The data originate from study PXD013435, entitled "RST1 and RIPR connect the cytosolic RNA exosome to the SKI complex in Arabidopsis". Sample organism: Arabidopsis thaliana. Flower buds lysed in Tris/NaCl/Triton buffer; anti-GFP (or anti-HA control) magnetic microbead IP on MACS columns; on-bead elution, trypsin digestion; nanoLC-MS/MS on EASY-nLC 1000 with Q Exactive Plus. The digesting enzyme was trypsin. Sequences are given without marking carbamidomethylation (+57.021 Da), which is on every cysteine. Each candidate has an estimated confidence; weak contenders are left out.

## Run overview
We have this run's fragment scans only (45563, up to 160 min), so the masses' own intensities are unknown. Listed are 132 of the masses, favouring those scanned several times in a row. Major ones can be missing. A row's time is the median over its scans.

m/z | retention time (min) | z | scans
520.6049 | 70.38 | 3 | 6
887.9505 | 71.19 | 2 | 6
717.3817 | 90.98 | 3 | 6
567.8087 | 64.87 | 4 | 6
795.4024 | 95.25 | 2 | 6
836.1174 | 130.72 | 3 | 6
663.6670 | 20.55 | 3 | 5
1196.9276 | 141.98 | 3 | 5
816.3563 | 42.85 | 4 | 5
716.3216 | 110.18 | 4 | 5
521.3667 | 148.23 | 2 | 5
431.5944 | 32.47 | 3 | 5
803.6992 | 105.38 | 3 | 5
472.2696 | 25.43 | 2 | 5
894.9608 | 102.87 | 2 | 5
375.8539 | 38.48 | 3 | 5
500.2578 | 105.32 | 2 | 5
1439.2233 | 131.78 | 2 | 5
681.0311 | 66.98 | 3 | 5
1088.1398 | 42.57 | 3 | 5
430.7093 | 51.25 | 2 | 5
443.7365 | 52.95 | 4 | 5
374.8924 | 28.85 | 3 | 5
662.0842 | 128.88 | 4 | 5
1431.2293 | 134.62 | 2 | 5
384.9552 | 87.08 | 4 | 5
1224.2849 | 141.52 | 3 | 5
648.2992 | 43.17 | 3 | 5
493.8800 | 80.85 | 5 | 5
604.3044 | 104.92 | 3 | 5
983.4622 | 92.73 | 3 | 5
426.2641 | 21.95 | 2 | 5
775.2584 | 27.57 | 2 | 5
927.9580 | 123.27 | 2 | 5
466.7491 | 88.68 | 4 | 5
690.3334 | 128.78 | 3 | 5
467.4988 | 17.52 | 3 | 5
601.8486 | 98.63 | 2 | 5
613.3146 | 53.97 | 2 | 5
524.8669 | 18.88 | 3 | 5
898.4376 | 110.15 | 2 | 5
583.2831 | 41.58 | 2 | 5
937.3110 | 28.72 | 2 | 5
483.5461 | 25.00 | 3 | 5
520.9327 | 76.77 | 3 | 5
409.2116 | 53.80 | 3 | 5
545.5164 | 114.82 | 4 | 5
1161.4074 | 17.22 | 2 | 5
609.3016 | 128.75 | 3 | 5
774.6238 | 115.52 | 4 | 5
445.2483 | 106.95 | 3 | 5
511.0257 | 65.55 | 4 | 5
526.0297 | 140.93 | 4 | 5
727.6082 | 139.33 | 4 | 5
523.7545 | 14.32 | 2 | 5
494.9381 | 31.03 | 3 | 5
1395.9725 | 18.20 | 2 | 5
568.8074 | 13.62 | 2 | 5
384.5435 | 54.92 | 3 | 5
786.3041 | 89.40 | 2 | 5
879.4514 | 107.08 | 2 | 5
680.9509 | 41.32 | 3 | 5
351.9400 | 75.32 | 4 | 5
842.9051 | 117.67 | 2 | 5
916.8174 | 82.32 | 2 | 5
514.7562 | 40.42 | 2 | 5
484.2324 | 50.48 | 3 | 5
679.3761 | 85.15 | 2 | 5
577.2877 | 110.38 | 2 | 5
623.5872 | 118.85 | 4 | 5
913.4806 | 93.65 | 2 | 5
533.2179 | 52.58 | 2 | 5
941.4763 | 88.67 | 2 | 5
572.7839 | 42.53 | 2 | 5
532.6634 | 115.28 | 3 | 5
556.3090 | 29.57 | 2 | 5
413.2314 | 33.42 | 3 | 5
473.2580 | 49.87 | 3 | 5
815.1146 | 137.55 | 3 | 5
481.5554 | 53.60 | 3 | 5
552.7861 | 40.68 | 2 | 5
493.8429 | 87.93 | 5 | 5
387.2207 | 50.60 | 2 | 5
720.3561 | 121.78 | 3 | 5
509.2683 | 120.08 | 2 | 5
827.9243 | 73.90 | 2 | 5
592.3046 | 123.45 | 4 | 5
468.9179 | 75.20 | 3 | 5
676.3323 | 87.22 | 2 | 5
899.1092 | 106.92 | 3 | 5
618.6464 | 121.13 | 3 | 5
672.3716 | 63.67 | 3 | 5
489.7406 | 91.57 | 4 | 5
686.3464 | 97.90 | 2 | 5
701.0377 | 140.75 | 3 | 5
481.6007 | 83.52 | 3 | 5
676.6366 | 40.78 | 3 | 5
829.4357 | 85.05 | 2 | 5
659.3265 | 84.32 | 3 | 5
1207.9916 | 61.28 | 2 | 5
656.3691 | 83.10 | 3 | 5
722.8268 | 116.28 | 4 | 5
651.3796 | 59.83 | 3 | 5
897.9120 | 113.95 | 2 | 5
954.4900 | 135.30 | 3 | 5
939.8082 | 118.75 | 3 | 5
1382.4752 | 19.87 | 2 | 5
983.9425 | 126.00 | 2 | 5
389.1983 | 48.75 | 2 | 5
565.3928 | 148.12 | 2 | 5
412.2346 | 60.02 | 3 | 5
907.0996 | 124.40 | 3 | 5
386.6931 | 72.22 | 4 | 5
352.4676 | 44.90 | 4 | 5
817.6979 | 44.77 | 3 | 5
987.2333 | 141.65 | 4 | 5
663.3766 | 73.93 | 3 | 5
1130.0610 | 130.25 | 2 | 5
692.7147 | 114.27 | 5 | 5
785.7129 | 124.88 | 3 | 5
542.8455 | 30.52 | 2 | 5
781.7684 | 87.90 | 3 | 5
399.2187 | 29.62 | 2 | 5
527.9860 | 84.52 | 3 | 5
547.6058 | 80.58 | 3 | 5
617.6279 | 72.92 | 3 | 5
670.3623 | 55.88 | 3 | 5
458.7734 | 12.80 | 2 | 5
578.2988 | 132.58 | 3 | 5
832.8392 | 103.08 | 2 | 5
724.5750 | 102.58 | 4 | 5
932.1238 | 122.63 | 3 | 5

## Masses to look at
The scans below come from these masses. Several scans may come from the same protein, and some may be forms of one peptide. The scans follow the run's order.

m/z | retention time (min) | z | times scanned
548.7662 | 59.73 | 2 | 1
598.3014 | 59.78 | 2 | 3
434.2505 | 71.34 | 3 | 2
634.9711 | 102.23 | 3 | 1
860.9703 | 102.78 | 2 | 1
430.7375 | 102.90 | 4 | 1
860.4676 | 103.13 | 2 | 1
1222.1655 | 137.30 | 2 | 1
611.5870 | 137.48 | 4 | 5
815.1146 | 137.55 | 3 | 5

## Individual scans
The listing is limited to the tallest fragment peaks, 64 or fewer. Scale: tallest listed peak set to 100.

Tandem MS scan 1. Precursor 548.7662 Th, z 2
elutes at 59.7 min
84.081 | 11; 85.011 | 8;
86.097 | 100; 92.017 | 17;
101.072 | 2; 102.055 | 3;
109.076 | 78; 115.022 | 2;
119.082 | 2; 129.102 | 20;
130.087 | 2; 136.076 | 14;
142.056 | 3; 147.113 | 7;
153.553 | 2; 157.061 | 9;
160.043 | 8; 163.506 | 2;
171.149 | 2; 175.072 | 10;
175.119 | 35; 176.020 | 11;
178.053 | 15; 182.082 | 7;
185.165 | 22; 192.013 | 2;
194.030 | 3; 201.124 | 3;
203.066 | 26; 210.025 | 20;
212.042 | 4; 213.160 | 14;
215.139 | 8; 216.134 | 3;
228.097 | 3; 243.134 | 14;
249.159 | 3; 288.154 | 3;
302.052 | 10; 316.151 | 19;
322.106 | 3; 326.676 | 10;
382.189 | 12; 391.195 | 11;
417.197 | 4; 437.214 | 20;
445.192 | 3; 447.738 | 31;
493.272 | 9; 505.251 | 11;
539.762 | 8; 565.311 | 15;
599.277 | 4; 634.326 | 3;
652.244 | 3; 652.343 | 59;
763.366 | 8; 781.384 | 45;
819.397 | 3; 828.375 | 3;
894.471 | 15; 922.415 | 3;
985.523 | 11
Assignments: 175.119 is y1+, 437.214 is y3+, 565.311 is y4+, 652.343 is y5+, 326.676 is y5++, 781.384 is y6+, 391.195 is y6++, 894.471 is y7+, 447.738 is y7++, 505.251 is y8++, 203.066 is b2+, 316.151 is b3+, 445.192 is b4+, 922.415 is b8+, 634.326 is y5-H2O+, 382.189 is y6-H2O++, 175.072 is a2+, 288.154 is a3+, 417.197 is a4+, 539.762 is parent-H2O++, 215.139 is internal LE-CO, 216.134 is internal SK, 243.134 is internal LE, 84.081 is imm. K-NH3, 86.097 is imm. L/I, 102.055 is imm. E
Best hit: SDLESKFDR
Probability correct: 0.99

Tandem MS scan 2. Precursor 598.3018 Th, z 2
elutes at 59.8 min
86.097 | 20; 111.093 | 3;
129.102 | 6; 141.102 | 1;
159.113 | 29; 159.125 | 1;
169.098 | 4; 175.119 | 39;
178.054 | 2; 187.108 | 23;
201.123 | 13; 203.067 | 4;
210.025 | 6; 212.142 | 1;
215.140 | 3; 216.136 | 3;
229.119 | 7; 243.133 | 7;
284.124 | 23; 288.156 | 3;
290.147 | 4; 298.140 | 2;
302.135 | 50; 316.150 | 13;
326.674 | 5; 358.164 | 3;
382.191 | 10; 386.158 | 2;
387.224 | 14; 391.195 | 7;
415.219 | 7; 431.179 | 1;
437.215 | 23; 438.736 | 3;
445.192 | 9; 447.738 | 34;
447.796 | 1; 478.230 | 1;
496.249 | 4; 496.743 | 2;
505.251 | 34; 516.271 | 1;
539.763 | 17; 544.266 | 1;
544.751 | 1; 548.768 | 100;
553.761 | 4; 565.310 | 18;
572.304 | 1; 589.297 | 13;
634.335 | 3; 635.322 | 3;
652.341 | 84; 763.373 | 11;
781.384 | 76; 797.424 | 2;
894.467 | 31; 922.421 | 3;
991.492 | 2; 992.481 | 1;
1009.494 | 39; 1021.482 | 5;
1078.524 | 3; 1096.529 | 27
Against scan 1, this peptide measures about 99.07 Da heavier. Recurring here: that scan's y4+, y5+, y5++, y6+, y6++, y7+, y7++ and y8++. Shifted by that mass: scan 1's b2+ to 302.135 (b3+ here), b3+ to 415.219 (b4+ here), b4+ to 544.266 (b5+ here), b8+ to 1021.482 (b9+ here).
Assignments: 175.119 is y1+, 290.147 is y2+, 437.215 is y3+, 565.310 is y4+, 652.341 is y5+, 326.674 is y5++, 781.384 is y6+, 391.195 is y6++, 894.467 is y7+, 447.738 is y7++, 1009.494 is y8+, 505.251 is y8++, 1096.529 is y9+, 548.768 is y9++, 187.108 is b2+, 302.135 is b3+, 415.219 is b4+, 544.266 is b5+, 1021.482 is b9+, 634.335 is y5-H2O+, 763.373 is y6-H2O+, 382.191 is y6-H2O++, 438.736 is y7-H2O++, 991.492 is y8-H2O+, 496.249 is y8-H2O++, 496.743 is y8-NH3++, 1078.524 is y9-H2O+, 539.763 is y9-H2O++, 169.098 is b2-H2O+, 284.124 is b3-H2O+, 159.113 is a2+, 387.224 is a4+, 516.271 is a5+, 589.297 is parent-H2O++, 201.123 is internal DL-CO, 203.067 is internal SD, 215.140 is internal LE-CO, 216.136 is internal SK, 229.119 is internal DL, 243.133 is internal LE, 298.140 is internal SDL-H2O, 316.150 is internal SDL, 358.164 is internal DLE, 445.192 is internal SDLE, 478.230 is internal SKFD, 86.097 is imm. L/I
Best hit: VSDLESKFDR
Probability correct: 0.99

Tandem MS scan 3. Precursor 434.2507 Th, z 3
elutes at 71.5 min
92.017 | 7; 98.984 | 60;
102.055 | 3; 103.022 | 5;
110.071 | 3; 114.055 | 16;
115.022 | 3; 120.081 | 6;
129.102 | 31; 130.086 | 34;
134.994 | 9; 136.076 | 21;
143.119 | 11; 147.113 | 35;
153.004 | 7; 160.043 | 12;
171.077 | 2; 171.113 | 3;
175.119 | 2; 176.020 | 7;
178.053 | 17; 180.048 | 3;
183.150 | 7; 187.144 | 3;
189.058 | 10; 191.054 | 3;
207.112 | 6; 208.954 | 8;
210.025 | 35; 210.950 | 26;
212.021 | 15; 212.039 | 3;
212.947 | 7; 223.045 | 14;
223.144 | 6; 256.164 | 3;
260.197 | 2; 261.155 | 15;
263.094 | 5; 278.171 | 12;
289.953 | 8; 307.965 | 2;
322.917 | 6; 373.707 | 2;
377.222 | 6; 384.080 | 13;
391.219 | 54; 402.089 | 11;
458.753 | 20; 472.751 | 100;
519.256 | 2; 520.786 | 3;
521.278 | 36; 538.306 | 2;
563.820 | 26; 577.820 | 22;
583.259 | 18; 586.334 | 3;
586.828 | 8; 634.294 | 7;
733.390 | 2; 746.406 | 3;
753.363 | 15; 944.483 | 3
Assignments: 147.113 is y1+, 260.197 is y2+, 746.406 is y6+, 373.707 is y6++, 278.171 is b4++, 391.219 is b6++, 472.751 is b7++, 521.278 is b8++, 577.820 is b9++, 129.102 is y1-H2O+, 130.086 is y1-NH3+, 563.820 is y9-H2O++, 538.306 is b4-NH3+, 102.055 is imm. E, 136.076 is imm. Y
Best hit: RRLEPEYPLK
Probability correct: 0.98

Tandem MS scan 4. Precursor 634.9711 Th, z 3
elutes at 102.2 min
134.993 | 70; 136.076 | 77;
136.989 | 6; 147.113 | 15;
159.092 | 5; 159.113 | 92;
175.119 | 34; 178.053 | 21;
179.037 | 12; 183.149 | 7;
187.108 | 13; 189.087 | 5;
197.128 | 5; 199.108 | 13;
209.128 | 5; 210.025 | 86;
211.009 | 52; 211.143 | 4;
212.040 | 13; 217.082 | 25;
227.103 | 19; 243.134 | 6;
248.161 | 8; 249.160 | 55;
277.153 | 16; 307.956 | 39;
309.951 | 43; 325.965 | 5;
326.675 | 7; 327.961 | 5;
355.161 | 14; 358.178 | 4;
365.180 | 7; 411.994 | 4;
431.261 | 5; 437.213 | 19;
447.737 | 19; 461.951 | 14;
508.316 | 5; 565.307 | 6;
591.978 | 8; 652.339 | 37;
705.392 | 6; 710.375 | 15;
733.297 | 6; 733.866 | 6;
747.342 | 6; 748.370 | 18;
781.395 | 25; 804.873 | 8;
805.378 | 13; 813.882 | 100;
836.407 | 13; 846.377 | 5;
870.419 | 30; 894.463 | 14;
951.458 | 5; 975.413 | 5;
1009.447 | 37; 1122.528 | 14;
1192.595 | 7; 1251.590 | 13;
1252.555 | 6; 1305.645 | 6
Relative to scan 2, the neutral mass is about 707.30 Da heavier. The peaks in common include that scan's y1+, y3+, y4+, y5+, y5++, y6+, y7+ and y7++. Shifted by that mass: scan 2's b3+ to 1009.447 (b8+ here), b4+ to 1122.528 (b9+ here), b5+ to 1251.590 (b10+ here).
Assignments: 175.119 is y1+, 437.213 is y3+, 565.307 is y4+, 652.339 is y5+, 326.675 is y5++, 781.395 is y6+, 894.463 is y7+, 447.737 is y7++, 733.866 is y12++, 813.882 is y13++, 870.419 is y14++, 277.153 is b2+, 1009.447 is b8+, 1122.528 is b9+, 1251.590 is b10+, 804.873 is y13-H2O++, 805.378 is y13-NH3++, 249.160 is a2+, 159.113 is internal VS-CO, 187.108 is internal VS, 189.087 is internal ES-CO, 217.082 is internal ES, 243.134 is internal LE, 136.076 is imm. Y
Best hit: YLCDRVSDLESKFDR
Probability correct: 0.99

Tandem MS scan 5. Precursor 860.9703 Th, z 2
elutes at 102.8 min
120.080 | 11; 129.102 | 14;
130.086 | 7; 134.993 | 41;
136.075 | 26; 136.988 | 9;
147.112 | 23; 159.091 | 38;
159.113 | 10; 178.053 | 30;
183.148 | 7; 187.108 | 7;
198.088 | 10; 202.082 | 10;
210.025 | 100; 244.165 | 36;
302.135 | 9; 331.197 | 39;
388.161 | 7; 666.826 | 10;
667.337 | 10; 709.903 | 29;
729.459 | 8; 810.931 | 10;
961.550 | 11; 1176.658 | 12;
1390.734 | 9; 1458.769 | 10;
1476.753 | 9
Assignments: 147.112 is y1+, 244.165 is y2+, 331.197 is y3+, 961.550 is y8+, 1176.658 is y10+, 709.903 is y12++, 810.931 is y14++, 187.108 is b2+, 302.135 is b3+, 1476.753 is b13+, 129.102 is y1-H2O+, 130.086 is y1-NH3+, 1458.769 is b13-H2O+, 159.113 is a2+, 120.080 is imm. F
Best hit: VSDLESKFDRLVSPK via the M+1 peak
Probability correct: 0.99

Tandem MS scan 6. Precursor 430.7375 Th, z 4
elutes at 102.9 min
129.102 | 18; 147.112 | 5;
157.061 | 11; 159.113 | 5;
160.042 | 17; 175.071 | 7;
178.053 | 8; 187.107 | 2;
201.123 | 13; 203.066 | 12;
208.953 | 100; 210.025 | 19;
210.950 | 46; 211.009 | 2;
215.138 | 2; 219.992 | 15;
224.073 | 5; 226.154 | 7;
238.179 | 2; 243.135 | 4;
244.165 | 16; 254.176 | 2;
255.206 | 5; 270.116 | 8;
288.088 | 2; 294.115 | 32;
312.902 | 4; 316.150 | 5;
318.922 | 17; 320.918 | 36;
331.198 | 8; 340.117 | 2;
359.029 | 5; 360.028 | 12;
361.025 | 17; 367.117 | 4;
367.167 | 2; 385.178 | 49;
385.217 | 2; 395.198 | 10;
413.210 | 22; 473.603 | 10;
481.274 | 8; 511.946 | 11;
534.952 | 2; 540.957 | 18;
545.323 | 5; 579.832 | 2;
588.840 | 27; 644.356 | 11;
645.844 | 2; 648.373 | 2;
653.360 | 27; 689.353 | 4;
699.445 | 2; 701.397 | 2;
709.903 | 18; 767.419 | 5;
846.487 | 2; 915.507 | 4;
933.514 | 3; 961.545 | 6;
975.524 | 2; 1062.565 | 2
Against scan 2, the neutral mass is about 524.33 Da heavier. Recurring here: scan 2's b2+. Shifted by that mass, divided by the ion's charge: that scan's y1+ to 699.445 (y6+ here), y3+ to 961.545 (y8+ here), y5++ to 588.840 (y10++ here), y6++ to 653.360 (y11++ here), y7++ to 709.903 (y12++ here).
Assignments: 147.112 is y1+, 244.165 is y2+, 331.198 is y3+, 699.445 is y6+, 961.545 is y8+, 481.274 is y8++, 545.323 is y9++, 588.840 is y10++, 653.360 is y11++, 709.903 is y12++, 473.603 is y12+++, 767.419 is y13++, 511.946 is y13+++, 540.957 is y14+++, 187.107 is b2+, 645.844 is b11++, 129.102 is y1-H2O+, 226.154 is y2-H2O+, 579.832 is y10-H2O++, 644.356 is y11-H2O++, 701.397 is y12-NH3++, 159.113 is a2+, 316.150 is internal SDL, 385.217 is internal DRL
Best hit: VSDLESKFDRLVSPK
Probability correct: 0.99

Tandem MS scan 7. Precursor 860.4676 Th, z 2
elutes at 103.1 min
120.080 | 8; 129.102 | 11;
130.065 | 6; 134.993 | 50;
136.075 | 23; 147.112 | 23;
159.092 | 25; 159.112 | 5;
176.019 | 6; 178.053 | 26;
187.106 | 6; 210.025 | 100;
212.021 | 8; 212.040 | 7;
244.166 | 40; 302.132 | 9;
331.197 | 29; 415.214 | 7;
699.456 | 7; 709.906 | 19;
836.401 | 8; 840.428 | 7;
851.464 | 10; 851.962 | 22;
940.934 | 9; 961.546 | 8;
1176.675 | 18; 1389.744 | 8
The same neutral mass as scan 6, at another charge and at about the same time. Shared peaks include scan 6's b2+, y1+, y2+, y3+, y6+, y8+ and y12++.
Assignments: 147.112 is y1+, 244.166 is y2+, 331.197 is y3+, 699.456 is y6+, 961.546 is y8+, 1176.675 is y10+, 709.906 is y12++, 187.106 is b2+, 302.132 is b3+, 415.214 is b4+, 1389.744 is b12+, 129.102 is y1-H2O+, 159.112 is a2+, 851.464 is parent-H2O++, 851.962 is parent-NH3++, 120.080 is imm. F
Best hit: VSDLESKFDRLVSPK
Probability correct: 0.99

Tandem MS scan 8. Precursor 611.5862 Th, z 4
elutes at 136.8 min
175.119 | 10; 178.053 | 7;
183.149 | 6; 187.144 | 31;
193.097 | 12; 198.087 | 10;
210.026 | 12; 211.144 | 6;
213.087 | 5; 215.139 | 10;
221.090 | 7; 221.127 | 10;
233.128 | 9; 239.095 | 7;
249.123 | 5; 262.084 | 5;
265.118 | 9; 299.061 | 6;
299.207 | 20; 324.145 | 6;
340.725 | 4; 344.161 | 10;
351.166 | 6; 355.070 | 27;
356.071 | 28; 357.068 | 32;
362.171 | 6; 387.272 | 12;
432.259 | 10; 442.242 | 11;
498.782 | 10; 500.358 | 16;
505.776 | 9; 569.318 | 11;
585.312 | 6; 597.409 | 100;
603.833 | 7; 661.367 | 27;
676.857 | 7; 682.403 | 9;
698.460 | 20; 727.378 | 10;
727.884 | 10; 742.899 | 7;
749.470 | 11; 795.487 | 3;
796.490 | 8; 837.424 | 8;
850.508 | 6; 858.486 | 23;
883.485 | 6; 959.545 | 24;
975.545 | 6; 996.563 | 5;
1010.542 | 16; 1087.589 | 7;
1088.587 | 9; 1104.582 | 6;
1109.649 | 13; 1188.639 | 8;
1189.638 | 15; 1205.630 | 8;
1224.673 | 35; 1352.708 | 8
Assignments: 175.119 is y1+, 387.272 is y3+, 500.358 is y4+, 597.409 is y5+, 299.207 is y5++, 698.460 is y6+, 858.486 is y7+, 215.139 is b2+, 883.485 is b7+, 442.242 is b7++, 996.563 is b8+, 498.782 is b8++, 1109.649 is b9+, 1224.673 is b10+, 661.367 is b11++, 742.899 is b12++, 340.725 is y6-H2O++, 1104.582 is y9-H2O+, 603.833 is b10-H2O++, 187.144 is a2+, 183.149 is internal PL-CO, 211.144 is internal PL, 213.087 is internal DP, 262.084 is internal TC, 265.118 is internal YT, 344.161 is internal PYT-H2O, 362.171 is internal PYT
Best hit: TLFHRLDLIDPYTCTPLIVR
Probability correct: 0.99

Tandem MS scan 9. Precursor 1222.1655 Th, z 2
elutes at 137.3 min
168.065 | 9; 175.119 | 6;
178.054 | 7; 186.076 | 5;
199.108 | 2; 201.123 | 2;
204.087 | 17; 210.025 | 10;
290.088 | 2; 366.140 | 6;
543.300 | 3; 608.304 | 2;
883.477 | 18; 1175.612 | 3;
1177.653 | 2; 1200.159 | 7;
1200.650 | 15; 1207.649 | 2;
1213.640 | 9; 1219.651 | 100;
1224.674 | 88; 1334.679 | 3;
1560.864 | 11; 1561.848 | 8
The same neutral mass as scan 8, at another charge. The peaks in common include scan 8's b7+, b10+ and y1+.
Assignments: 175.119 is y1+, 1219.651 is y10+, 1334.679 is y11+, 883.477 is b7+, 1224.674 is b10+, 1207.649 is b10-NH3+, 1213.640 is parent-NH3++, 199.108 is internal TP
Best hit: TLFHRLDLIDPYTCTPLIVR
Probability correct: 0.60

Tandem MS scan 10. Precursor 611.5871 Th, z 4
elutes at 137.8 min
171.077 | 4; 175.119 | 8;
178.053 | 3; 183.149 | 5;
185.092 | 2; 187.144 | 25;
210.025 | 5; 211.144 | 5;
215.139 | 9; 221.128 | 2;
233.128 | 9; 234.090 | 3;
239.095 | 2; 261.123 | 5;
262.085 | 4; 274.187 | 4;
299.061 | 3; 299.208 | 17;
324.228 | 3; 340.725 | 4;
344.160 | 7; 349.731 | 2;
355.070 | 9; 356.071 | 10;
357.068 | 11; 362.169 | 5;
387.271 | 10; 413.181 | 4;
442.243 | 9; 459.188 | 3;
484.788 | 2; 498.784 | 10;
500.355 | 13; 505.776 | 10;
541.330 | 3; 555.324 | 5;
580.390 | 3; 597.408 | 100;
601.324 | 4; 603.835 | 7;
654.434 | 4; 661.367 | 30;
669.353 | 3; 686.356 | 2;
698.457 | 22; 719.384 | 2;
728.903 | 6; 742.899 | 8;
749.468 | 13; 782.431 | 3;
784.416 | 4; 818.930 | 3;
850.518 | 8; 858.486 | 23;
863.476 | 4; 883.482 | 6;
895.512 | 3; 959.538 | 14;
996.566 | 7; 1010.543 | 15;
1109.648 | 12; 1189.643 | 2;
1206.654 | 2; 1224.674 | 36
The same precursor as scan 8. Recurring here: scan 8's b12++, y1+, y3+, y4+, y5+, y5++, y6+ and y7+.
Assignments: 175.119 is y1+, 274.187 is y2+, 387.271 is y3+, 500.355 is y4+, 597.408 is y5+, 299.208 is y5++, 698.457 is y6+, 349.731 is y6++, 858.486 is y7+, 959.538 is y8+, 215.139 is b2+, 883.482 is b7+, 442.243 is b7++, 996.566 is b8+, 498.784 is b8++, 1109.648 is b9+, 555.324 is b9++, 1224.674 is b10+, 661.367 is b11++, 742.899 is b12++, 686.356 is b17+++, 340.725 is y6-H2O++, 601.324 is y10-H2O++, 1206.654 is b10-H2O+, 603.835 is b10-H2O++, 784.416 is b13-H2O++, 187.144 is a2+, 183.149 is internal PL-CO, 211.144 is internal PL, 233.128 is internal PY-CO, 234.090 is internal TC-CO, 261.123 is internal PY, 262.085 is internal TC, 324.228 is internal PLI, 344.160 is internal PYT-H2O, 362.169 is internal PYT
Best hit: TLFHRLDLIDPYTCTPLIVR
Probability correct: 0.99

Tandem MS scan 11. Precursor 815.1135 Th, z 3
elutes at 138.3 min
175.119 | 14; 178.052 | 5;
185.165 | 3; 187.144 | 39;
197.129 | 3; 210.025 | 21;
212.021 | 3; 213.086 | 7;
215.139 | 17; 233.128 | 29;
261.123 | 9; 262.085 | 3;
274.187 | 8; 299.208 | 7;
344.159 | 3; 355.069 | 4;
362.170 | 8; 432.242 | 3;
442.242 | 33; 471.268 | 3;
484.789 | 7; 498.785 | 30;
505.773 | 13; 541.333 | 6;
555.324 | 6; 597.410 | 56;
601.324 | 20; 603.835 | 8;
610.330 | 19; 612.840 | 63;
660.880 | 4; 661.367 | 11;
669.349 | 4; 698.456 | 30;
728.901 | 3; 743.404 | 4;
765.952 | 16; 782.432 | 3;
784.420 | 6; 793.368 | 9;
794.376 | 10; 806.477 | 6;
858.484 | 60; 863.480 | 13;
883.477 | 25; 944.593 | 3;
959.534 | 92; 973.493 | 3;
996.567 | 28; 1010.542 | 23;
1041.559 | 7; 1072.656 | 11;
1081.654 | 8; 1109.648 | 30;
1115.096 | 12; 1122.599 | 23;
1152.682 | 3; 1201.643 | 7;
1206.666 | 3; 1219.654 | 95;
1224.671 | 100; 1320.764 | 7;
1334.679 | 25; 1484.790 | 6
Same neutral mass as scan 10, in a different charge state and at about the same time. Recurring here: scan 10's b11++, y1+, y2+, y5+, y5++, y6+, y7+ and y8+.
Assignments: 175.119 is y1+, 274.187 is y2+, 597.410 is y5+, 299.208 is y5++, 698.456 is y6+, 858.484 is y7+, 959.534 is y8+, 1122.599 is y9+, 1219.654 is y10+, 610.330 is y10++, 1334.679 is y11+, 1041.559 is y17++, 1115.096 is y18++, 215.139 is b2+, 883.477 is b7+, 442.242 is b7++, 996.567 is b8+, 498.785 is b8++, 1109.648 is b9+, 555.324 is b9++, 1224.671 is b10+, 612.840 is b10++, 661.367 is b11++, 1484.790 is b12+, 471.268 is y8-H2O++, 1201.643 is y10-H2O+, 601.324 is y10-H2O++, 197.129 is b2-H2O+, 1206.666 is b10-H2O+, 603.835 is b10-H2O++, 784.420 is b13-H2O++, 187.144 is a2+, 1081.654 is a9+, 213.086 is internal DP, 233.128 is internal PY-CO, 261.123 is internal PY, 262.085 is internal TC, 344.159 is internal PYT-H2O, 362.170 is internal PYT
Best hit: TLFHRLDLIDPYTCTPLIVR
Probability correct: 0.99

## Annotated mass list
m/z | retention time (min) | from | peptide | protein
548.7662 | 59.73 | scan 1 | SDLESKFDR | BAG7
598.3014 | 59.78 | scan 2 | VSDLESKFDR | BAG7
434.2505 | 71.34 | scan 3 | RRLEPEYPLK | BAG7
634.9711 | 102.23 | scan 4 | YLCDRVSDLESKFDR | BAG7
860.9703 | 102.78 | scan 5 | VSDLESKFDRLVSPK via the M+1 peak | BAG7
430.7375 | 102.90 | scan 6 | VSDLESKFDRLVSPK | BAG7
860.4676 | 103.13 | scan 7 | VSDLESKFDRLVSPK | BAG7
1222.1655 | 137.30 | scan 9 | TLFHRLDLIDPYTCTPLIVR (uncertain) | BAG7, if the peptide is right
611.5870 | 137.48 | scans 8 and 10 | TLFHRLDLIDPYTCTPLIVR | BAG7
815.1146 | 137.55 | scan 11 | TLFHRLDLIDPYTCTPLIVR | BAG7

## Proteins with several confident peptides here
- Scans 1, 2, 3, 4, 5, 6, 7, 8, 10 and 11: 6 peptides of BAG family molecular chaperone regulator 7 (BAG7, Q9LVA0). These scans cover residues 2-21 and 81-110 of its 446 residues. Scan 9 may belong here too.